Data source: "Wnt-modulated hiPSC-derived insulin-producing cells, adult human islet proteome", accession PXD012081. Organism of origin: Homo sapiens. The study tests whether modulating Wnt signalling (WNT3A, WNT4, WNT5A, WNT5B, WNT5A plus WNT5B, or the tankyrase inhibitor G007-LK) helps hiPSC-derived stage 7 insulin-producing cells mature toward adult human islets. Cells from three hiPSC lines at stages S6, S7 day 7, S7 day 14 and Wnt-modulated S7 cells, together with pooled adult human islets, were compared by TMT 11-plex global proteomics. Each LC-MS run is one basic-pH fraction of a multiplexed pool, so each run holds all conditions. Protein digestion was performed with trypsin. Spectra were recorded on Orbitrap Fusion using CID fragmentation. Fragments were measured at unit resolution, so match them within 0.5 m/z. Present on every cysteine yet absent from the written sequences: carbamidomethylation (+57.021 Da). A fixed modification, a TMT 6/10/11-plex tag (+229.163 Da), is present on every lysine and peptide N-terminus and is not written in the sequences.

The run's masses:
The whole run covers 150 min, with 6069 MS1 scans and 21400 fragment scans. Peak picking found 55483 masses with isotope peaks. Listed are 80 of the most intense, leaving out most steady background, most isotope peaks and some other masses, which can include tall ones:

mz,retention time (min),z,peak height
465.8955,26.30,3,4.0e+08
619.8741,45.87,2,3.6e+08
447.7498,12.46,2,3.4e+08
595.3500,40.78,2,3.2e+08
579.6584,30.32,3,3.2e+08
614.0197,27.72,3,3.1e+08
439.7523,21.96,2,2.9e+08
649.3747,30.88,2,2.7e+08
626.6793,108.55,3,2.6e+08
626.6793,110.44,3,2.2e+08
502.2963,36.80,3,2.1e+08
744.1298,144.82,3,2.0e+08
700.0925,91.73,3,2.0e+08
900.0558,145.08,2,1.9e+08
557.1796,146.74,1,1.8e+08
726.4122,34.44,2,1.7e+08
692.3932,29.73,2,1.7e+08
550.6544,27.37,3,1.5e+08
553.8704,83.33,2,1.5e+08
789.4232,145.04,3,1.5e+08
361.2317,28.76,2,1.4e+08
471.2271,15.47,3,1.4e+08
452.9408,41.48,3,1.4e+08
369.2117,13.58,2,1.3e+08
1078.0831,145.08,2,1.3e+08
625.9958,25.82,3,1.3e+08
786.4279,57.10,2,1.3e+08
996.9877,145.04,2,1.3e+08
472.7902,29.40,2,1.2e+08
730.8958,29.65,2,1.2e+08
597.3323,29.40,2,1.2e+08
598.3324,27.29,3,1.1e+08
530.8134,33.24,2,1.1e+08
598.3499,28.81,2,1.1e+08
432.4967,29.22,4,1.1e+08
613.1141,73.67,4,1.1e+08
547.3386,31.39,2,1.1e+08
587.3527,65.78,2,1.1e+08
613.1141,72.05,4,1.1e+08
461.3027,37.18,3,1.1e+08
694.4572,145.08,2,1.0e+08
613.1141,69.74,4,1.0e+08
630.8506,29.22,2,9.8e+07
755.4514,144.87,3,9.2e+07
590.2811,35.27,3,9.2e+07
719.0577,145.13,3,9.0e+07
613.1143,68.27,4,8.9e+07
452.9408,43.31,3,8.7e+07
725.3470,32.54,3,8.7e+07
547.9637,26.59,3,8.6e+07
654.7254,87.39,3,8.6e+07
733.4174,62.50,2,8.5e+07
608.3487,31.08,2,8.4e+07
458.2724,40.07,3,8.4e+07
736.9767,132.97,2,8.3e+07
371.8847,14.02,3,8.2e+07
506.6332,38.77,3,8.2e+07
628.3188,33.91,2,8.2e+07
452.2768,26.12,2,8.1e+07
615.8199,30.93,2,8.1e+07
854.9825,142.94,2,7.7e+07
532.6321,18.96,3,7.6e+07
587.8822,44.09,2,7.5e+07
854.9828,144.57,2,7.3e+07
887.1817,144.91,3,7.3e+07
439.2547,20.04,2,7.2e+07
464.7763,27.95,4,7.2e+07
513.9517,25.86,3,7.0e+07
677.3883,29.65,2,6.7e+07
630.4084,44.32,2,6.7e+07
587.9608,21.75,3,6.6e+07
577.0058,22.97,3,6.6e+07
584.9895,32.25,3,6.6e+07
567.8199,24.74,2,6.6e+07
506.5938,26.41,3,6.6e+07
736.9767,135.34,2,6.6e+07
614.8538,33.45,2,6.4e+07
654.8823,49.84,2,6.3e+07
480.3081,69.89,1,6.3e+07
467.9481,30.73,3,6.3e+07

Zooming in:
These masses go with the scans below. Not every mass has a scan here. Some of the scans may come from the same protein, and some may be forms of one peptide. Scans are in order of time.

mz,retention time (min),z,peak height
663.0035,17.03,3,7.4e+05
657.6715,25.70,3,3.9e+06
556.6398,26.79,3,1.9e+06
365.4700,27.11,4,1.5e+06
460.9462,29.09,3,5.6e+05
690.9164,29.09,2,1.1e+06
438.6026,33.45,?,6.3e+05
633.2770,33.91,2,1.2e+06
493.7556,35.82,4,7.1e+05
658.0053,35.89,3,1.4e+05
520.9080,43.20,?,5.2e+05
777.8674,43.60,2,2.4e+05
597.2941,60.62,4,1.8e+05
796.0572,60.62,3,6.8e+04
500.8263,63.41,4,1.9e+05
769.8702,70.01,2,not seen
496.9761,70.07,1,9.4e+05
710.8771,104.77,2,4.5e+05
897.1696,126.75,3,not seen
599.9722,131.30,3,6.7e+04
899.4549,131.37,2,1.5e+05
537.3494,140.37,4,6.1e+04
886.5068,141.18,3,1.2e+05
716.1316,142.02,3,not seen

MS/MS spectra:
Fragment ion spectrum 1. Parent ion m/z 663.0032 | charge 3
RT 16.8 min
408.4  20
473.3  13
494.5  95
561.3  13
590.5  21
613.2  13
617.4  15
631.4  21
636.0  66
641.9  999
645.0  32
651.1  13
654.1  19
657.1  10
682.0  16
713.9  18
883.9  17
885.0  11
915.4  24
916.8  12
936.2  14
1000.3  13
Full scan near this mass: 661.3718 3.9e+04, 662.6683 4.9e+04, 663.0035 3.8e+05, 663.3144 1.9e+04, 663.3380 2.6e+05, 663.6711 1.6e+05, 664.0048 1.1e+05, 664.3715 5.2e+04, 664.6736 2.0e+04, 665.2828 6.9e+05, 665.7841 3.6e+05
Sequence: KVEGDM(ox)YESANNR
Certainty: 90%
Peak assignments:
408.4  20 [b(3)^2+]
473.3  13 [n/a]
494.5  95 [b(5)^2+]
561.3  13 [n/a]
590.5  21 [n/a]
613.2  13 [n/a]
617.4  15 [n/a]
631.4  21 [n/a]
636.0  66 [n/a]
641.9  999 [n/a]
645.0  32 [n/a]
651.1  13 [n/a]
654.1  19 [n/a]
657.1  10 [n/a]
682.0  16 [n/a]
713.9  18 [n/a]
883.9  17 [n/a]
885.0  11 [n/a]
915.4  24 [n/a]
916.8  12 [n/a]
936.2  14 [n/a]
1000.3  13 [n/a]

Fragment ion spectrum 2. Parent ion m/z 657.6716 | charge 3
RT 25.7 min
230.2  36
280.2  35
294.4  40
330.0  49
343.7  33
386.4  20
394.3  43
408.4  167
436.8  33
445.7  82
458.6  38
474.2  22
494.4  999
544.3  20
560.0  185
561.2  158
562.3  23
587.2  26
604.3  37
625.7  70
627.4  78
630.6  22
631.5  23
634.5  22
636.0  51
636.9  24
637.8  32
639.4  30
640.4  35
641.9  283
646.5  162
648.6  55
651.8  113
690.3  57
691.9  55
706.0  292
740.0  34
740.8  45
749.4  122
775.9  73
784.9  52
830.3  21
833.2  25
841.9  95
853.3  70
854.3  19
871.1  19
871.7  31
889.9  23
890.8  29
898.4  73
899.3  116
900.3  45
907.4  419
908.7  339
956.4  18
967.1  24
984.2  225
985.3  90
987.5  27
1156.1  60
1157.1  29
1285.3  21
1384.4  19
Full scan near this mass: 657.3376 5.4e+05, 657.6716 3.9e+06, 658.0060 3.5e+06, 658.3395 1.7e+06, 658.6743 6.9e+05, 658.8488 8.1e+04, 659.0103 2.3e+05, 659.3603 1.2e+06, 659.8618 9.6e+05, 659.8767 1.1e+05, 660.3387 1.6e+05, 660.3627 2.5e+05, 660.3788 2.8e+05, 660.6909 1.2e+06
Sequence: KVEGDMYESANNR
Certainty: 99%
Peak assignments:
230.2  36 [n/a]
280.2  35 [n/a]
294.4  40 [n/a]
330.0  49 [n/a]
343.7  33 [b(2)^2+]
386.4  20 [n/a]
394.3  43 [n/a]
408.4  167 [b(3)^2+]
436.8  33 [b(4)^2+]
445.7  82 [n/a]
458.6  38 [n/a]
474.2  22 [y(4)]
494.4  999 [b(5)^2+]
544.3  20 [n/a]
560.0  185 [b(6)^2+]
561.2  158 [y(5)]
562.3  23 [y(5) isotope]
587.2  26 [b(1)]
604.3  37 [n/a]
625.7  70 [n/a]
627.4  78 [n/a]
630.6  22 [n/a]
631.5  23 [n/a]
634.5  22 [n/a]
636.0  51 [n/a]
636.9  24 [n/a]
637.8  32 [n/a]
639.4  30 [n/a]
640.4  35 [n/a]
641.9  283 [n/a]
646.5  162 [n/a]
648.6  55 [n/a]
651.8  113 [precursor-H2O^3+]
690.3  57 [y(6)]
691.9  55 [n/a]
706.0  292 [b(8)^2+]
740.0  34 [n/a]
740.8  45 [n/a]
749.4  122 [b(9)^2+]
775.9  73 [n/a]
784.9  52 [b(10)^2+]
830.3  21 [n/a]
833.2  25 [n/a]
841.9  95 [b(11)^2+]
853.3  70 [y(7)]
854.3  19 [y(7) isotope]
871.1  19 [n/a]
871.7  31 [n/a]
889.9  23 [n/a]
890.8  29 [n/a]
898.4  73 [n/a]
899.3  116 [b(12)^2+]
900.3  45 [n/a]
907.4  419 [n/a]
908.7  339 [n/a]
956.4  18 [n/a]
967.1  24 [n/a]
984.2  225 [y(8)]
985.3  90 [y(8) isotope]
987.5  27 [b(5)]
1156.1  60 [n/a]
1157.1  29 [n/a]
1285.3  21 [y(11)]
1384.4  19 [y(12)]

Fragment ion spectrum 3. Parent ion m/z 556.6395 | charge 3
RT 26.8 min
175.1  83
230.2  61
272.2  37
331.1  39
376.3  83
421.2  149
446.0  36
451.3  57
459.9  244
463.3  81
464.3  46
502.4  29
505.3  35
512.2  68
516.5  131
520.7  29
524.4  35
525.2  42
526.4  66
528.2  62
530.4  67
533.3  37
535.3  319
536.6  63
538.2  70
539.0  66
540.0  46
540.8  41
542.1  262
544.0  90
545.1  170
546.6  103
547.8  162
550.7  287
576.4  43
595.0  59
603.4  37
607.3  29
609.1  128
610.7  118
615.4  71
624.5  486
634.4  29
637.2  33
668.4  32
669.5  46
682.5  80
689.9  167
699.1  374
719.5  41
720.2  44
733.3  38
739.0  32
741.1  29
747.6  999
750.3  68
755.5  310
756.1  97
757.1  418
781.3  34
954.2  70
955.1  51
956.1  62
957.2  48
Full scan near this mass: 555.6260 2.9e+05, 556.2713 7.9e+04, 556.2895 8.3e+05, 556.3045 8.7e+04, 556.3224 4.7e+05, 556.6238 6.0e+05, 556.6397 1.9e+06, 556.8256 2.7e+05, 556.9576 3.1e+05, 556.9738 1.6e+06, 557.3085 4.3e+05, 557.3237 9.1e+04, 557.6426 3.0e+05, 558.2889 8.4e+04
Sequence: TKTEISEMN(deam)R
Certainty: 99%
Peak assignments:
175.1  83 [y(1)]
230.2  61 [n/a]
272.2  37 [y(2)-H2O]
331.1  39 [b(1)]
376.3  83 [n/a]
421.2  149 [y(3)]
446.0  36 [n/a]
451.3  57 [n/a]
459.9  244 [b(4)^2+]
463.3  81 [n/a]
464.3  46 [n/a]
502.4  29 [n/a]
505.3  35 [n/a]
512.2  68 [n/a]
516.5  131 [b(5)^2+]
520.7  29 [n/a]
524.4  35 [n/a]
525.2  42 [n/a]
526.4  66 [n/a]
528.2  62 [n/a]
530.4  67 [n/a]
533.3  37 [y(4)-NH3]
535.3  319 [n/a]
536.6  63 [n/a]
538.2  70 [n/a]
539.0  66 [n/a]
540.0  46 [n/a]
540.8  41 [n/a]
542.1  262 [n/a]
544.0  90 [n/a]
545.1  170 [n/a]
546.6  103 [n/a]
547.8  162 [n/a]
550.7  287 [n/a]
576.4  43 [n/a]
595.0  59 [n/a]
603.4  37 [n/a]
607.3  29 [n/a]
609.1  128 [n/a]
610.7  118 [n/a]
615.4  71 [n/a]
624.5  486 [b(7)^2+]
634.4  29 [n/a]
637.2  33 [y(5)]
668.4  32 [n/a]
669.5  46 [y(9)^2+]
682.5  80 [n/a]
689.9  167 [b(8)^2+]
699.1  374 [n/a]
719.5  41 [n/a]
720.2  44 [n/a]
733.3  38 [n/a]
739.0  32 [n/a]
741.1  29 [n/a]
747.6  999 [b(9)^2+]
750.3  68 [y(6)]
755.5  310 [n/a]
756.1  97 [n/a]
757.1  418 [n/a]
781.3  34 [n/a]
954.2  70 [n/a]
955.1  51 [n/a]
956.1  62 [n/a]
957.2  48 [n/a]

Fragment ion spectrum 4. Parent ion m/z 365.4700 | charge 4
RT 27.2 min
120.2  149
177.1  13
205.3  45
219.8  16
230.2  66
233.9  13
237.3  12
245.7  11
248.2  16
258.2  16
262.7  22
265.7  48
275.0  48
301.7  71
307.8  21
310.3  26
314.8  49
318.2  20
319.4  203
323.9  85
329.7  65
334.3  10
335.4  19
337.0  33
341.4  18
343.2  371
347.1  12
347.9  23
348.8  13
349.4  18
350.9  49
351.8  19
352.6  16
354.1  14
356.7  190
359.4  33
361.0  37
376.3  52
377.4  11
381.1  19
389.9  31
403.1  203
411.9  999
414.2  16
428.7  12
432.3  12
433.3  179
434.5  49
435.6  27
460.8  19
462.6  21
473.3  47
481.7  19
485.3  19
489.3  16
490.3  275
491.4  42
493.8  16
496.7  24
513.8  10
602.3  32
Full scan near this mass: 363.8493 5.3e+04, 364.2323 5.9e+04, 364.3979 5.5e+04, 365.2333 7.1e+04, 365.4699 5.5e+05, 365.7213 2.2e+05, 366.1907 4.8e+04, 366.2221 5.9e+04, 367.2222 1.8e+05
Sequence: RLADHFGGK
Certainty: 95%
Peak assignments:
120.2  149 [imm(F)]
177.1  13 [n/a]
205.3  45 [n/a]
219.8  16 [n/a]
230.2  66 [n/a]
233.9  13 [n/a]
237.3  12 [n/a]
245.7  11 [n/a]
248.2  16 [n/a]
258.2  16 [n/a]
262.7  22 [n/a]
265.7  48 [n/a]
275.0  48 [n/a]
301.7  71 [n/a]
307.8  21 [n/a]
310.3  26 [n/a]
314.8  49 [n/a]
318.2  20 [n/a]
319.4  203 [y(4)^2+]
323.9  85 [b(6)^3+]
329.7  65 [n/a]
334.3  10 [n/a]
335.4  19 [n/a]
337.0  33 [n/a]
341.4  18 [n/a]
343.2  371 [b(4)^2+]
347.1  12 [n/a]
347.9  23 [n/a]
348.8  13 [n/a]
349.4  18 [n/a]
350.9  49 [n/a]
351.8  19 [n/a]
352.6  16 [n/a]
354.1  14 [n/a]
356.7  190 [n/a]
359.4  33 [n/a]
361.0  37 [n/a]
376.3  52 [y(1)]
377.4  11 [y(1) isotope]
381.1  19 [n/a]
389.9  31 [n/a]
403.1  203 [b(5)-H2O^2+ or b(5)-NH3^2+]
411.9  999 [b(5)^2+]
414.2  16 [n/a]
428.7  12 [n/a]
432.3  12 [n/a]
433.3  179 [y(2)]
434.5  49 [y(2) isotope]
435.6  27 [n/a]
460.8  19 [n/a]
462.6  21 [n/a]
473.3  47 [y(3)-NH3]
481.7  19 [n/a]
485.3  19 [n/a]
489.3  16 [n/a]
490.3  275 [y(3)]
491.4  42 [y(3) isotope]
493.8  16 [n/a]
496.7  24 [n/a]
513.8  10 [n/a]
602.3  32 [n/a]

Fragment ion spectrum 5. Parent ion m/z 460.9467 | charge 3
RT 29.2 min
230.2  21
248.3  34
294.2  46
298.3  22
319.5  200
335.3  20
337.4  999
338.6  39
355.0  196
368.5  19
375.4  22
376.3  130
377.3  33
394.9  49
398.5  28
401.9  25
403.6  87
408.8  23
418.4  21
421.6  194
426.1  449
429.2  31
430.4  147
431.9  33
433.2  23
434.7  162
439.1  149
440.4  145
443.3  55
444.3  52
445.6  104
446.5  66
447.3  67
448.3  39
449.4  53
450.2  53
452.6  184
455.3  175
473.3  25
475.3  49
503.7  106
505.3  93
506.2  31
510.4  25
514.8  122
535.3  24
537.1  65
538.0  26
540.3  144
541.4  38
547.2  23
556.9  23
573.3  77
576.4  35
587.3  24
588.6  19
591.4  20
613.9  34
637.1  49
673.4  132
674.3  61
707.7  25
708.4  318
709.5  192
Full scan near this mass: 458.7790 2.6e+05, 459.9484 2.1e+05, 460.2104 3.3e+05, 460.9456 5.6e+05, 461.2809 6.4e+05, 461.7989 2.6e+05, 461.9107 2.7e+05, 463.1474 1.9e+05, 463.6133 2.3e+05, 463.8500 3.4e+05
Sequence: APAAPAPAEK
Certainty: 99%
Peak assignments:
230.2  21 [n/a]
248.3  34 [n/a]
294.2  46 [n/a]
298.3  22 [n/a]
319.5  200 [b(5)^2+]
335.3  20 [n/a]
337.4  999 [y(4)^2+]
338.6  39 [n/a]
355.0  196 [b(6)^2+]
368.5  19 [n/a]
375.4  22 [n/a]
376.3  130 [y(1)]
377.3  33 [y(1) isotope]
394.9  49 [n/a]
398.5  28 [n/a]
401.9  25 [n/a]
403.6  87 [b(7)^2+]
408.8  23 [n/a]
418.4  21 [n/a]
421.6  194 [y(6)^2+]
426.1  449 [n/a]
429.2  31 [n/a]
430.4  147 [n/a]
431.9  33 [n/a]
433.2  23 [n/a]
434.7  162 [n/a]
439.1  149 [b(8)^2+]
440.4  145 [n/a]
443.3  55 [n/a]
444.3  52 [n/a]
445.6  104 [n/a]
446.5  66 [n/a]
447.3  67 [n/a]
448.3  39 [n/a]
449.4  53 [n/a]
450.2  53 [n/a]
452.6  184 [n/a]
455.3  175 [n/a]
473.3  25 [n/a]
475.3  49 [n/a]
503.7  106 [n/a]
505.3  93 [y(2)]
506.2  31 [y(2) isotope]
510.4  25 [n/a]
514.8  122 [n/a]
535.3  24 [n/a]
537.1  65 [n/a]
538.0  26 [n/a]
540.3  144 [b(4)]
541.4  38 [b(4) isotope]
547.2  23 [n/a]
556.9  23 [n/a]
573.3  77 [n/a]
576.4  35 [y(3)]
587.3  24 [n/a]
588.6  19 [n/a]
591.4  20 [n/a]
613.9  34 [n/a]
637.1  49 [n/a]
673.4  132 [y(4)]
674.3  61 [y(4) isotope]
707.7  25 [n/a]
708.4  318 [b(6)]
709.5  192 [b(6) isotope]

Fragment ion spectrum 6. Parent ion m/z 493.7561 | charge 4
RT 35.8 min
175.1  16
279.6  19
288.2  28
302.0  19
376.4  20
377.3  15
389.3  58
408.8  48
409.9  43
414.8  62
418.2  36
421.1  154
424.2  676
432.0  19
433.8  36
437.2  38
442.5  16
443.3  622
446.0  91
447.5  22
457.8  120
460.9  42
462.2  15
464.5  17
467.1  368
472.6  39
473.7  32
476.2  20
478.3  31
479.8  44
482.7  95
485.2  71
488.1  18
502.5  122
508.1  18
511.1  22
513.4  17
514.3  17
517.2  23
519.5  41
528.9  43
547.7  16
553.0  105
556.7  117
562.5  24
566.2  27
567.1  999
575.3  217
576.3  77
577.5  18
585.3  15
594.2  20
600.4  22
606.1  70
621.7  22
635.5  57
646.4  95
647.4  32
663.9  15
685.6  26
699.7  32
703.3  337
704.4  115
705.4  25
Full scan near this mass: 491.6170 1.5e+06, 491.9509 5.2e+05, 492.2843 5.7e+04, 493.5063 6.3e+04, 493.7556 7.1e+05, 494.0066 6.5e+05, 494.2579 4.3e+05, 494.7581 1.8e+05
Sequence: RSECGALEHGAWTLR
Certainty: 99%
Peak assignments:
175.1  16 [n/a]
279.6  19 [n/a]
288.2  28 [n/a]
302.0  19 [n/a]
376.4  20 [n/a]
377.3  15 [n/a]
389.3  58 [y(3)]
408.8  48 [n/a]
409.9  43 [n/a]
414.8  62 [n/a]
418.2  36 [n/a]
421.1  154 [y(7)^2+]
424.2  676 [b(9)^3+]
432.0  19 [n/a]
433.8  36 [n/a]
437.2  38 [n/a]
442.5  16 [n/a]
443.3  622 [b(10)^3+]
446.0  91 [b(6)^2+]
447.5  22 [n/a]
457.8  120 [y(12)^3+]
460.9  42 [n/a]
462.2  15 [n/a]
464.5  17 [n/a]
467.1  368 [n/a]
472.6  39 [n/a]
473.7  32 [n/a]
476.2  20 [n/a]
478.3  31 [n/a]
479.8  44 [n/a]
482.7  95 [n/a]
485.2  71 [n/a]
488.1  18 [n/a]
502.5  122 [b(7)^2+]
508.1  18 [n/a]
511.1  22 [n/a]
513.4  17 [n/a]
514.3  17 [n/a]
517.2  23 [n/a]
519.5  41 [n/a]
528.9  43 [n/a]
547.7  16 [n/a]
553.0  105 [n/a]
556.7  117 [n/a]
562.5  24 [n/a]
566.2  27 [n/a]
567.1  999 [b(8)^2+]
575.3  217 [y(4)]
576.3  77 [y(4) isotope]
577.5  18 [n/a]
585.3  15 [n/a]
594.2  20 [n/a]
600.4  22 [n/a]
606.1  70 [n/a]
621.7  22 [n/a]
635.5  57 [n/a]
646.4  95 [y(5)]
647.4  32 [y(5) isotope]
663.9  15 [n/a]
685.6  26 [n/a]
699.7  32 [n/a]
703.3  337 [y(6)]
704.4  115 [y(6) isotope]
705.4  25 [n/a]

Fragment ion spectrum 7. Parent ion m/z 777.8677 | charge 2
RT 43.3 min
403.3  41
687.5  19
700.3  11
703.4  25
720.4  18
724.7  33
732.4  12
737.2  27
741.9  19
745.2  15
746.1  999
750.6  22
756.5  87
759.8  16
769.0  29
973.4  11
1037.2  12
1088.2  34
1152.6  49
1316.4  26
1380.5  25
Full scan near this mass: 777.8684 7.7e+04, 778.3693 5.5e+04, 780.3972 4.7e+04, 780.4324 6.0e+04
Sequence: QCM(ox)CLVDLDR
Certainty: 90%
Peak assignments:
403.3  41 [y(3)]
687.5  19 [n/a]
700.3  11 [n/a]
703.4  25 [n/a]
720.4  18 [n/a]
724.7  33 [n/a]
732.4  12 [n/a]
737.2  27 [n/a]
741.9  19 [n/a]
745.2  15 [n/a]
746.1  999 [n/a]
750.6  22 [n/a]
756.5  87 [n/a]
759.8  16 [n/a]
769.0  29 [precursor-H2O^2+]
973.4  11 [n/a]
1037.2  12 [n/a]
1088.2  34 [n/a]
1152.6  49 [b(7)]
1316.4  26 [n/a]
1380.5  25 [b(9)]

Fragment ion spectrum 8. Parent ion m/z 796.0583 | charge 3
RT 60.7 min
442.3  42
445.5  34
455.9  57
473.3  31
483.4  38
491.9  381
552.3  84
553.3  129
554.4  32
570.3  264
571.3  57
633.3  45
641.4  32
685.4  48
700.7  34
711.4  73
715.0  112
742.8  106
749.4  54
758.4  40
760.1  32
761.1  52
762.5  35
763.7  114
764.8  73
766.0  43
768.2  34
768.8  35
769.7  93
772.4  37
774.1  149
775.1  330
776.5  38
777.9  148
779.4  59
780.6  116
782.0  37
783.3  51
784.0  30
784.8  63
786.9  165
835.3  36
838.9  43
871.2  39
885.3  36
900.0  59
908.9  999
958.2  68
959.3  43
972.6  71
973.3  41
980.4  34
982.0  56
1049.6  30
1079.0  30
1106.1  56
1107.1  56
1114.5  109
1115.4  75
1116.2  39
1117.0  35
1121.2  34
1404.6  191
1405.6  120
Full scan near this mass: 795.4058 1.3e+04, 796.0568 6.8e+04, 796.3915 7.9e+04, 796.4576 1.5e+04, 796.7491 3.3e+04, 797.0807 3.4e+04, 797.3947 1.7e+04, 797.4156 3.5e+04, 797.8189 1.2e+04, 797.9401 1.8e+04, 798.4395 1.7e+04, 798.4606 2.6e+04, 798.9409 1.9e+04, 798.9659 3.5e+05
Sequence: SQHERDPWYSWDQPGLR
Certainty: 99%
Peak assignments:
442.3  42 [y(4)]
445.5  34 [n/a]
455.9  57 [n/a]
473.3  31 [n/a]
483.4  38 [n/a]
491.9  381 [b(6)^2+]
552.3  84 [y(5)-H2O or y(9)-H2O^2+]
553.3  129 [y(5)-NH3 or y(13)-H2O^3+]
554.4  32 [n/a]
570.3  264 [y(5)]
571.3  57 [y(5) isotope]
633.3  45 [b(8)^2+]
641.4  32 [n/a]
685.4  48 [y(6)]
700.7  34 [n/a]
711.4  73 [b(4)]
715.0  112 [b(9)^2+]
742.8  106 [n/a]
749.4  54 [n/a]
758.4  40 [b(10)^2+]
760.1  32 [n/a]
761.1  52 [n/a]
762.5  35 [n/a]
763.7  114 [n/a]
764.8  73 [n/a]
766.0  43 [n/a]
768.2  34 [n/a]
768.8  35 [n/a]
769.7  93 [n/a]
772.4  37 [n/a]
774.1  149 [n/a]
775.1  330 [n/a]
776.5  38 [n/a]
777.9  148 [n/a]
779.4  59 [n/a]
780.6  116 [n/a]
782.0  37 [n/a]
783.3  51 [n/a]
784.0  30 [n/a]
784.8  63 [n/a]
786.9  165 [n/a]
835.3  36 [n/a]
838.9  43 [n/a]
871.2  39 [n/a]
885.3  36 [n/a]
900.0  59 [n/a]
908.9  999 [b(12)^2+]
958.2  68 [n/a]
959.3  43 [n/a]
972.6  71 [n/a]
973.3  41 [n/a]
980.4  34 [n/a]
982.0  56 [n/a]
1049.6  30 [n/a]
1079.0  30 [n/a]
1106.1  56 [n/a]
1107.1  56 [n/a]
1114.5  109 [n/a]
1115.4  75 [n/a]
1116.2  39 [n/a]
1117.0  35 [n/a]
1121.2  34 [n/a]
1404.6  191 [y(11)]
1405.6  120 [y(11) isotope]

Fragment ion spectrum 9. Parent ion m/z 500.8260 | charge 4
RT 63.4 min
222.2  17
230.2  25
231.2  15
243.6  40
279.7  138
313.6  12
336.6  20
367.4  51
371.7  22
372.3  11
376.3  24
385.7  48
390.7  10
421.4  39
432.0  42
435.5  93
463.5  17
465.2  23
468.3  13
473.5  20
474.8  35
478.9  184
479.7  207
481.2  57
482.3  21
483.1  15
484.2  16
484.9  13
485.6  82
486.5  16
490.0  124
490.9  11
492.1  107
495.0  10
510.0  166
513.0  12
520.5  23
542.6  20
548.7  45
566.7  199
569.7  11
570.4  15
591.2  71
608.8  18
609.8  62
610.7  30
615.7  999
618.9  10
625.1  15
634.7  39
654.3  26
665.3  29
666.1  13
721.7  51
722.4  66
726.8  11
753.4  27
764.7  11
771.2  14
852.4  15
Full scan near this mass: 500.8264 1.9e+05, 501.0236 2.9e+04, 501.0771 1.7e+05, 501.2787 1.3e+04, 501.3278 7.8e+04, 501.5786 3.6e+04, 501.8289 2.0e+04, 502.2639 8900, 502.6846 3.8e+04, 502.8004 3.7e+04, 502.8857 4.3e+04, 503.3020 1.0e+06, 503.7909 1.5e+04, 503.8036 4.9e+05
Sequence: GRDIVVLGVEKK
Certainty: 99%
Peak assignments:
222.2  17 [n/a]
230.2  25 [n/a]
231.2  15 [n/a]
243.6  40 [n/a]
279.7  138 [b(3)^2+]
313.6  12 [n/a]
336.6  20 [n/a]
367.4  51 [y(2)^2+]
371.7  22 [n/a]
372.3  11 [n/a]
376.3  24 [y(1)]
385.7  48 [b(5)^2+]
390.7  10 [n/a]
421.4  39 [n/a]
432.0  42 [y(3)^2+]
435.5  93 [b(6)^2+]
463.5  17 [n/a]
465.2  23 [n/a]
468.3  13 [n/a]
473.5  20 [n/a]
474.8  35 [n/a]
478.9  184 [n/a]
479.7  207 [n/a]
481.2  57 [n/a]
482.3  21 [n/a]
483.1  15 [n/a]
484.2  16 [n/a]
484.9  13 [n/a]
485.6  82 [n/a]
486.5  16 [n/a]
490.0  124 [n/a]
490.9  11 [n/a]
492.1  107 [b(7)^2+]
495.0  10 [n/a]
510.0  166 [y(5)^2+]
513.0  12 [n/a]
520.5  23 [n/a]
542.6  20 [n/a]
548.7  45 [n/a]
566.7  199 [y(6)^2+]
569.7  11 [n/a]
570.4  15 [n/a]
591.2  71 [n/a]
608.8  18 [n/a]
609.8  62 [n/a]
610.7  30 [n/a]
615.7  999 [y(7)^2+]
618.9  10 [n/a]
625.1  15 [n/a]
634.7  39 [n/a]
654.3  26 [b(4)-NH3]
665.3  29 [n/a]
666.1  13 [n/a]
721.7  51 [n/a]
722.4  66 [n/a]
726.8  11 [n/a]
753.4  27 [b(5)-NH3]
764.7  11 [n/a]
771.2  14 [n/a]
852.4  15 [n/a]

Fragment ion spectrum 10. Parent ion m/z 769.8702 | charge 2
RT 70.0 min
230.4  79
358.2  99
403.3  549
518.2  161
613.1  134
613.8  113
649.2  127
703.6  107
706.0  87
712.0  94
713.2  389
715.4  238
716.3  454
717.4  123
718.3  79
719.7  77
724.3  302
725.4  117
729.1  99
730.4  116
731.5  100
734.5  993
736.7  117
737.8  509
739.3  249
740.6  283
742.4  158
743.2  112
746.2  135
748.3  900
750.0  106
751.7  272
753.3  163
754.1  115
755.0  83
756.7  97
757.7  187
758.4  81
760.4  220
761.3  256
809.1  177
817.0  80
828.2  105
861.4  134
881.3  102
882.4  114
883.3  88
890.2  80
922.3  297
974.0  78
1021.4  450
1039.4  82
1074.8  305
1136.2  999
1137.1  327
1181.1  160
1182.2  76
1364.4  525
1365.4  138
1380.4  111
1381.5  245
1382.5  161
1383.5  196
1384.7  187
Sequence: QCMCLVDLDR
Certainty: 99%
Peak assignments:
230.4  79 [n/a]
358.2  99 [b(1)]
403.3  549 [y(3)]
518.2  161 [y(4) or b(2)]
613.1  134 [n/a]
613.8  113 [n/a]
649.2  127 [b(3)]
703.6  107 [n/a]
706.0  87 [n/a]
712.0  94 [n/a]
713.2  389 [n/a]
715.4  238 [n/a]
716.3  454 [n/a]
717.4  123 [n/a]
718.3  79 [n/a]
719.7  77 [n/a]
724.3  302 [n/a]
725.4  117 [n/a]
729.1  99 [n/a]
730.4  116 [y(6)]
731.5  100 [n/a]
734.5  993 [n/a]
736.7  117 [n/a]
737.8  509 [n/a]
739.3  249 [n/a]
740.6  283 [n/a]
742.4  158 [n/a]
743.2  112 [n/a]
746.2  135 [n/a]
748.3  900 [n/a]
750.0  106 [n/a]
751.7  272 [n/a]
753.3  163 [n/a]
754.1  115 [n/a]
755.0  83 [n/a]
756.7  97 [n/a]
757.7  187 [n/a]
758.4  81 [n/a]
760.4  220 [n/a]
761.3  256 [n/a]
809.1  177 [b(4)]
817.0  80 [n/a]
828.2  105 [n/a]
861.4  134 [n/a]
881.3  102 [n/a]
882.4  114 [n/a]
883.3  88 [n/a]
890.2  80 [y(7)]
922.3  297 [b(5)]
974.0  78 [n/a]
1021.4  450 [y(8)]
1039.4  82 [n/a]
1074.8  305 [n/a]
1136.2  999 [n/a]
1137.1  327 [n/a]
1181.1  160 [n/a]
1182.2  76 [n/a]
1364.4  525 [b(9)]
1365.4  138 [b(9) isotope]
1380.4  111 [n/a]
1381.5  245 [n/a]
1382.5  161 [n/a]
1383.5  196 [n/a]
1384.7  187 [n/a]

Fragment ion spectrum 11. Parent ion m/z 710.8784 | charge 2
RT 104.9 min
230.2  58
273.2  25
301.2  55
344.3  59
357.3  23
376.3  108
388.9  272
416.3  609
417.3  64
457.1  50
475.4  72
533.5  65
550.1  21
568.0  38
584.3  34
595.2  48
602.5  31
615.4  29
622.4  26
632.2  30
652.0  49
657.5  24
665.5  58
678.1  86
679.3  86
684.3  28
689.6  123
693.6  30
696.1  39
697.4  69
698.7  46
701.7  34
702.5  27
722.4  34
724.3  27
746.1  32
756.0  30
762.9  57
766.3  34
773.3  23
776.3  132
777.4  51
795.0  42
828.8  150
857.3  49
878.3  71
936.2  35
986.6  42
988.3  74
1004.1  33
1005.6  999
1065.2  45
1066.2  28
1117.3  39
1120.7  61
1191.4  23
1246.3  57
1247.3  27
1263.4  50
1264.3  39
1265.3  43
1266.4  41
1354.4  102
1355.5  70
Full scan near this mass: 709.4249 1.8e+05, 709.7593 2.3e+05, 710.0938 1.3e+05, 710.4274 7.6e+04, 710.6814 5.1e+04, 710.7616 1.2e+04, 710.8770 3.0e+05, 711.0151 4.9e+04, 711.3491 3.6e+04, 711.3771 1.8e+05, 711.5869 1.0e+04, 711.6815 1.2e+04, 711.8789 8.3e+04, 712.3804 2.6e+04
Sequence: ADPALCFLER
Certainty: 99%
Peak assignments:
230.2  58 [n/a]
273.2  25 [a(1)]
301.2  55 [b(1)]
344.3  59 [n/a]
357.3  23 [n/a]
376.3  108 [n/a]
388.9  272 [n/a]
416.3  609 [b(2)]
417.3  64 [y(3)]
457.1  50 [n/a]
475.4  72 [n/a]
533.5  65 [n/a]
550.1  21 [n/a]
568.0  38 [n/a]
584.3  34 [b(4)]
595.2  48 [n/a]
602.5  31 [n/a]
615.4  29 [n/a]
622.4  26 [n/a]
632.2  30 [n/a]
652.0  49 [n/a]
657.5  24 [n/a]
665.5  58 [n/a]
678.1  86 [n/a]
679.3  86 [b(5)-H2O]
684.3  28 [n/a]
689.6  123 [n/a]
693.6  30 [n/a]
696.1  39 [n/a]
697.4  69 [b(5)]
698.7  46 [n/a]
701.7  34 [n/a]
702.5  27 [n/a]
722.4  34 [n/a]
724.3  27 [n/a]
746.1  32 [n/a]
756.0  30 [n/a]
762.9  57 [n/a]
766.3  34 [n/a]
773.3  23 [n/a]
776.3  132 [n/a]
777.4  51 [n/a]
795.0  42 [n/a]
828.8  150 [n/a]
857.3  49 [n/a]
878.3  71 [n/a]
936.2  35 [n/a]
986.6  42 [b(7)-H2O]
988.3  74 [n/a]
1004.1  33 [n/a]
1005.6  999 [y(8)]
1065.2  45 [n/a]
1066.2  28 [n/a]
1117.3  39 [n/a]
1120.7  61 [y(9)]
1191.4  23 [n/a]
1246.3  57 [n/a]
1247.3  27 [n/a]
1263.4  50 [n/a]
1264.3  39 [n/a]
1265.3  43 [n/a]
1266.4  41 [n/a]
1354.4  102 [n/a]
1355.5  70 [n/a]

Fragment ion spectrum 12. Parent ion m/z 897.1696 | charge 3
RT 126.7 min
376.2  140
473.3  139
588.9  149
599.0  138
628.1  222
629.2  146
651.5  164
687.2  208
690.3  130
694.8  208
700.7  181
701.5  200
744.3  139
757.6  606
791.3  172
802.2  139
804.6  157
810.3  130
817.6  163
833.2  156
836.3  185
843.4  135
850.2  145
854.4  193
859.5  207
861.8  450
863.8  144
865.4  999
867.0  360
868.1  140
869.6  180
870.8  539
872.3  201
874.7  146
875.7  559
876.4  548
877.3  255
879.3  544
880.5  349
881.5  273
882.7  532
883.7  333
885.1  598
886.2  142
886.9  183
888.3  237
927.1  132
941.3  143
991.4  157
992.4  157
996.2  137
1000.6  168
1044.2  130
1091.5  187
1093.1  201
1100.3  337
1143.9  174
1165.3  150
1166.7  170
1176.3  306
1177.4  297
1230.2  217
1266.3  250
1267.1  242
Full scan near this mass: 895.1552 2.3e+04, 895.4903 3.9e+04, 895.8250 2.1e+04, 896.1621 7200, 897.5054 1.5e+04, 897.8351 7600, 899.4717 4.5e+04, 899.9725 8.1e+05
Sequence: QLSSSGRPTASVIPSGVEW(diox)IK
Certainty: 35%
Peak assignments:
376.2  140 [y(1)]
473.3  139 [b(7)^2+]
588.9  149 [y(8)^2+]
599.0  138 [b(10)-H2O^2+]
628.1  222 [n/a]
629.2  146 [n/a]
651.5  164 [b(11)^2+]
687.2  208 [n/a]
690.3  130 [n/a]
694.8  208 [y(10)^2+]
700.7  181 [n/a]
701.5  200 [n/a]
744.3  139 [n/a]
757.6  606 [b(13)^2+]
791.3  172 [n/a]
802.2  139 [n/a]
804.6  157 [n/a]
810.3  130 [n/a]
817.6  163 [n/a]
833.2  156 [n/a]
836.3  185 [y(4)]
843.4  135 [n/a]
850.2  145 [n/a]
854.4  193 [n/a]
859.5  207 [n/a]
861.8  450 [n/a]
863.8  144 [n/a]
865.4  999 [n/a]
867.0  360 [n/a]
868.1  140 [n/a]
869.6  180 [n/a]
870.8  539 [n/a]
872.3  201 [n/a]
874.7  146 [n/a]
875.7  559 [n/a]
876.4  548 [n/a]
877.3  255 [n/a]
879.3  544 [n/a]
880.5  349 [n/a]
881.5  273 [n/a]
882.7  532 [n/a]
883.7  333 [n/a]
885.1  598 [n/a]
886.2  142 [n/a]
886.9  183 [n/a]
888.3  237 [n/a]
927.1  132 [n/a]
941.3  143 [n/a]
991.4  157 [n/a]
992.4  157 [y(6) or b(18)^2+]
996.2  137 [n/a]
1000.6  168 [n/a]
1044.2  130 [n/a]
1091.5  187 [n/a]
1093.1  201 [n/a]
1100.3  337 [n/a]
1143.9  174 [n/a]
1165.3  150 [n/a]
1166.7  170 [y(20)^2+]
1176.3  306 [n/a]
1177.4  297 [n/a]
1230.2  217 [n/a]
1266.3  250 [n/a]
1267.1  242 [n/a]

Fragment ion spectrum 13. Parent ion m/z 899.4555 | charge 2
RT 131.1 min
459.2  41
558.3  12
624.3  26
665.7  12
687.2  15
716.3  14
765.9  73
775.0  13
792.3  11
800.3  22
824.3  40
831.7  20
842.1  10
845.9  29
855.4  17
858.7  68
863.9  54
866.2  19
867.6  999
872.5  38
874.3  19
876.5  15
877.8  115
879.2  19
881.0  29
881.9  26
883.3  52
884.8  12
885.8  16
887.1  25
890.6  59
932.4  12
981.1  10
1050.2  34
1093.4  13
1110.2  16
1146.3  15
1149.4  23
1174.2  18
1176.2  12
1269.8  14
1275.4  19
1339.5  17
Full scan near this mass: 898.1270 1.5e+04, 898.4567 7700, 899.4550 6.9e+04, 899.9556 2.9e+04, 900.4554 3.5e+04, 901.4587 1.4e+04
Sequence: NDVM(ox)NLLESAGFSR
Certainty: 90%
Peak assignments:
459.2  41 [b(2)]
558.3  12 [n/a]
624.3  26 [y(6)]
665.7  12 [n/a]
687.2  15 [n/a]
716.3  14 [n/a]
765.9  73 [n/a]
775.0  13 [n/a]
792.3  11 [n/a]
800.3  22 [n/a]
824.3  40 [n/a]
831.7  20 [n/a]
842.1  10 [n/a]
845.9  29 [n/a]
855.4  17 [n/a]
858.7  68 [n/a]
863.9  54 [n/a]
866.2  19 [n/a]
867.6  999 [n/a]
872.5  38 [n/a]
874.3  19 [n/a]
876.5  15 [n/a]
877.8  115 [n/a]
879.2  19 [n/a]
881.0  29 [n/a]
881.9  26 [n/a]
883.3  52 [n/a]
884.8  12 [n/a]
885.8  16 [n/a]
887.1  25 [n/a]
890.6  59 [n/a]
932.4  12 [n/a]
981.1  10 [n/a]
1050.2  34 [n/a]
1093.4  13 [n/a]
1110.2  16 [n/a]
1146.3  15 [n/a]
1149.4  23 [n/a]
1174.2  18 [n/a]
1176.2  12 [n/a]
1269.8  14 [n/a]
1275.4  19 [n/a]
1339.5  17 [n/a]

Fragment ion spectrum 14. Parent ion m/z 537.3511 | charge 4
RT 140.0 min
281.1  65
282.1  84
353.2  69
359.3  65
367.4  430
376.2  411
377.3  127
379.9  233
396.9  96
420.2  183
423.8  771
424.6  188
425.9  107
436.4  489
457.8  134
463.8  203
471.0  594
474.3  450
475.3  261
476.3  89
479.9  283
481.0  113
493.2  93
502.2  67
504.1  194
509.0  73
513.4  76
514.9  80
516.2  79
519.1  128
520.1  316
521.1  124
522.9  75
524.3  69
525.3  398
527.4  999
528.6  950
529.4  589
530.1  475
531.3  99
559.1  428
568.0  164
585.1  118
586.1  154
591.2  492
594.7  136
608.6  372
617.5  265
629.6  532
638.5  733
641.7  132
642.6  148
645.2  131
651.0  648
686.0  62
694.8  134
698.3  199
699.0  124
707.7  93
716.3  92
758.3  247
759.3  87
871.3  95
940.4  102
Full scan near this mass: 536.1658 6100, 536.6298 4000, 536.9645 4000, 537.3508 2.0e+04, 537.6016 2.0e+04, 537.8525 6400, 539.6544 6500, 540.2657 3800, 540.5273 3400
Sequence: TVSQIISLQTLKK
Certainty: 99%
Peak assignments:
281.1  65 [n/a]
282.1  84 [n/a]
353.2  69 [n/a]
359.3  65 [y(1)-NH3]
367.4  430 [y(2)^2+]
376.2  411 [y(1)]
377.3  127 [y(1) isotope]
379.9  233 [n/a]
396.9  96 [n/a]
420.2  183 [n/a]
423.8  771 [y(3)^2+]
424.6  188 [n/a]
425.9  107 [n/a]
436.4  489 [b(6)^2+]
457.8  134 [n/a]
463.8  203 [y(8)^3+]
471.0  594 [b(7)-H2O^2+]
474.3  450 [y(4)^2+]
475.3  261 [n/a]
476.3  89 [n/a]
479.9  283 [b(7)^2+]
481.0  113 [n/a]
493.2  93 [n/a]
502.2  67 [n/a]
504.1  194 [n/a]
509.0  73 [n/a]
513.4  76 [n/a]
514.9  80 [n/a]
516.2  79 [n/a]
519.1  128 [n/a]
520.1  316 [n/a]
521.1  124 [n/a]
522.9  75 [n/a]
524.3  69 [n/a]
525.3  398 [n/a]
527.4  999 [b(8)-H2O^2+]
528.6  950 [n/a]
529.4  589 [n/a]
530.1  475 [n/a]
531.3  99 [n/a]
559.1  428 [n/a]
568.0  164 [n/a]
585.1  118 [n/a]
586.1  154 [n/a]
591.2  492 [n/a]
594.7  136 [n/a]
608.6  372 [n/a]
617.5  265 [n/a]
629.6  532 [n/a]
638.5  733 [y(7)^2+]
641.7  132 [n/a]
642.6  148 [n/a]
645.2  131 [b(4)]
651.0  648 [b(10)^2+]
686.0  62 [y(8)-H2O^2+]
694.8  134 [n/a]
698.3  199 [n/a]
699.0  124 [n/a]
707.7  93 [b(11)^2+]
716.3  92 [n/a]
758.3  247 [b(5)]
759.3  87 [b(5) isotope]
871.3  95 [n/a]
940.4  102 [n/a]

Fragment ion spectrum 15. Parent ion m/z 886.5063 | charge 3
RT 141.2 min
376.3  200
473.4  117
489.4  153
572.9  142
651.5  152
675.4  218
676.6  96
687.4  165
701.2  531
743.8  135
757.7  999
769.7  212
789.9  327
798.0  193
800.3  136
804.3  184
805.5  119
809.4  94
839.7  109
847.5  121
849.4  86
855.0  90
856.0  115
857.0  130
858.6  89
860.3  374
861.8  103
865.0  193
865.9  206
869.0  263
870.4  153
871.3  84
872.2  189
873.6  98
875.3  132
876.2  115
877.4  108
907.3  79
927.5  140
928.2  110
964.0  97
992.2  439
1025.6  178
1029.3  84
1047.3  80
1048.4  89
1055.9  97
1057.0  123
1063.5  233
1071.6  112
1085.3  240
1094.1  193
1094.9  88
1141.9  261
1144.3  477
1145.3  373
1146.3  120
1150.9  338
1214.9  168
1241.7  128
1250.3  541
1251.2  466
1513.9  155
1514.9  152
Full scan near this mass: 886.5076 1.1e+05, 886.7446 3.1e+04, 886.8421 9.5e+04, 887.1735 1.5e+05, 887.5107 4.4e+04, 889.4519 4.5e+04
Sequence: QLSSSGRPTASVIPSGVEWIK
Certainty: 99%
Peak assignments:
376.3  200 [y(1)]
473.4  117 [b(7)^2+]
489.4  153 [y(2)]
572.9  142 [n/a]
651.5  152 [b(11)^2+]
675.4  218 [y(3)]
676.6  96 [y(3) isotope]
687.4  165 [n/a]
701.2  531 [b(12)^2+]
743.8  135 [n/a]
757.7  999 [b(13)^2+]
769.7  212 [n/a]
789.9  327 [n/a]
798.0  193 [n/a]
800.3  136 [n/a]
804.3  184 [y(4)]
805.5  119 [y(4) isotope]
809.4  94 [n/a]
839.7  109 [n/a]
847.5  121 [n/a]
849.4  86 [b(15)^2+]
855.0  90 [n/a]
856.0  115 [n/a]
857.0  130 [y(14)^2+]
858.6  89 [n/a]
860.3  374 [n/a]
861.8  103 [n/a]
865.0  193 [n/a]
865.9  206 [n/a]
869.0  263 [b(16)-H2O^2+]
870.4  153 [n/a]
871.3  84 [n/a]
872.2  189 [n/a]
873.6  98 [n/a]
875.3  132 [n/a]
876.2  115 [n/a]
877.4  108 [n/a]
907.3  79 [n/a]
927.5  140 [b(17)^2+ or b(7)-H2O]
928.2  110 [n/a]
964.0  97 [y(16)^2+]
992.2  439 [b(18)^2+]
1025.6  178 [b(8)-NH3]
1029.3  84 [n/a]
1047.3  80 [n/a]
1048.4  89 [n/a]
1055.9  97 [n/a]
1057.0  123 [n/a]
1063.5  233 [n/a]
1071.6  112 [n/a]
1085.3  240 [b(19)^2+ or y(19)-H2O^2+]
1094.1  193 [y(19)^2+]
1094.9  88 [n/a]
1141.9  261 [b(20)^2+ or y(20)-H2O^2+]
1144.3  477 [y(8)]
1145.3  373 [y(8) isotope]
1146.3  120 [n/a]
1150.9  338 [y(20)^2+]
1214.9  168 [n/a]
1241.7  128 [n/a]
1250.3  541 [n/a]
1251.2  466 [n/a]
1513.9  155 [b(13)]
1514.9  152 [n/a]

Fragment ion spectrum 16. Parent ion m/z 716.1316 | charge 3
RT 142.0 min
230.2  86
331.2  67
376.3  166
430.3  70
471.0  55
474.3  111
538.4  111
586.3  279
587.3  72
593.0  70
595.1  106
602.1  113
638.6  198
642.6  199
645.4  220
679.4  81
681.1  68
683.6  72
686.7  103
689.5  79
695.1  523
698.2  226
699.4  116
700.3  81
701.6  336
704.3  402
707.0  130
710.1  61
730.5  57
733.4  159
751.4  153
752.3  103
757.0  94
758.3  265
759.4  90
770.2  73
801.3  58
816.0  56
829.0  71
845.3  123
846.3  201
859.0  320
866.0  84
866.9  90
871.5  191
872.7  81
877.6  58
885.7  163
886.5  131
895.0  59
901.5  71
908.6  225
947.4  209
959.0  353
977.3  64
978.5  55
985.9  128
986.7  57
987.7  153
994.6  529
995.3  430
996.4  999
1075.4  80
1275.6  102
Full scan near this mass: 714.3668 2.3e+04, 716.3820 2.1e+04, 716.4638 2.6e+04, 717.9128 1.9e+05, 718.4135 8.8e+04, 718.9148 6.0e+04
Same neutral mass as scan 14, in a different charge state, but 2 min later. Recurring here: scan 14's b(4), b(5), y(1), y(4)^2+ and y(7)^2+.
Sequence: TVSQIISLQTLKK
Certainty: 99%
Peak assignments:
230.2  86 [n/a]
331.2  67 [b(1)]
376.3  166 [y(1)]
430.3  70 [b(2)]
471.0  55 [b(7)-H2O^2+]
474.3  111 [y(4)^2+]
538.4  111 [n/a]
586.3  279 [n/a]
587.3  72 [n/a]
593.0  70 [n/a]
595.1  106 [y(6)^2+]
602.1  113 [n/a]
638.6  198 [y(7)^2+]
642.6  199 [n/a]
645.4  220 [b(4)]
679.4  81 [n/a]
681.1  68 [n/a]
683.6  72 [n/a]
686.7  103 [n/a]
689.5  79 [n/a]
695.1  523 [y(8)^2+]
698.2  226 [n/a]
699.4  116 [n/a]
700.3  81 [n/a]
701.6  336 [n/a]
704.3  402 [n/a]
707.0  130 [n/a]
710.1  61 [precursor-H2O^3+]
730.5  57 [n/a]
733.4  159 [y(2)]
751.4  153 [y(9)^2+]
752.3  103 [n/a]
757.0  94 [n/a]
758.3  265 [b(5)]
759.4  90 [b(5) isotope]
770.2  73 [n/a]
801.3  58 [n/a]
816.0  56 [y(10)^2+]
829.0  71 [n/a]
845.3  123 [n/a]
846.3  201 [y(3)]
859.0  320 [y(11)^2+]
866.0  84 [n/a]
866.9  90 [n/a]
871.5  191 [b(6)]
872.7  81 [n/a]
877.6  58 [n/a]
885.7  163 [n/a]
886.5  131 [b(12)^2+]
895.0  59 [n/a]
901.5  71 [n/a]
908.6  225 [y(12)^2+]
947.4  209 [y(4)]
959.0  353 [n/a]
977.3  64 [n/a]
978.5  55 [n/a]
985.9  128 [n/a]
986.7  57 [n/a]
987.7  153 [n/a]
994.6  529 [n/a]
995.3  430 [n/a]
996.4  999 [n/a]
1075.4  80 [n/a]
1275.6  102 [n/a]

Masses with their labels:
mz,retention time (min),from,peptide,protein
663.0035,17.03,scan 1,KVEGDM(ox)YESANNR,EP300
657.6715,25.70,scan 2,KVEGDMYESANNR,EP300
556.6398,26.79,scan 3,TKTEISEMN(deam)R,KRT8 (or a close relative)
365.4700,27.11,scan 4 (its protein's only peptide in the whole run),RLADHFGGK,LUC7L2 (or a close relative) (rests on one peptide)
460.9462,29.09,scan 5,APAAPAPAEK,H1-4
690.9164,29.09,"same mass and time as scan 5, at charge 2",APAAPAPAEK,H1-4
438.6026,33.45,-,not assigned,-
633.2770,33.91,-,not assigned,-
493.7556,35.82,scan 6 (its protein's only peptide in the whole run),RSECGALEHGAWTLR,CFC1B (or a close relative) (rests on one peptide)
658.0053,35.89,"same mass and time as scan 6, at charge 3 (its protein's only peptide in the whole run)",RSECGALEHGAWTLR,CFC1B (or a close relative) (rests on one peptide)
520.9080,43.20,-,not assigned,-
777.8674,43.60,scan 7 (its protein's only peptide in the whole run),QCM(ox)CLVDLDR,GSTCD (rests on one peptide)
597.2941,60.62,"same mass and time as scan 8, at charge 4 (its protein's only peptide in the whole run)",SQHERDPWYSWDQPGLR,NDUFB8 (rests on one peptide)
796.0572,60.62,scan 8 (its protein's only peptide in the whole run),SQHERDPWYSWDQPGLR,NDUFB8 (rests on one peptide)
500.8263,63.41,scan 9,GRDIVVLGVEKK,PSMA7
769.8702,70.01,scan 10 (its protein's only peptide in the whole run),QCMCLVDLDR,GSTCD (rests on one peptide)
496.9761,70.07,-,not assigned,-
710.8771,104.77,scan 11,ADPALCFLER,CHD7 (or a close relative)
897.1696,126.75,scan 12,QLSSSGRPTASVIPSGVEW(diox)IK (only a guess),"SQOR, if the peptide is right"
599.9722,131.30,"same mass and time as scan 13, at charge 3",NDVM(ox)NLLESAGFSR,SMC3
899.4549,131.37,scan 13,NDVM(ox)NLLESAGFSR,SMC3
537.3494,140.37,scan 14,TVSQIISLQTLKK,RSL1D1
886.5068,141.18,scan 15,QLSSSGRPTASVIPSGVEWIK,SQOR
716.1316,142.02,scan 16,TVSQIISLQTLKK,RSL1D1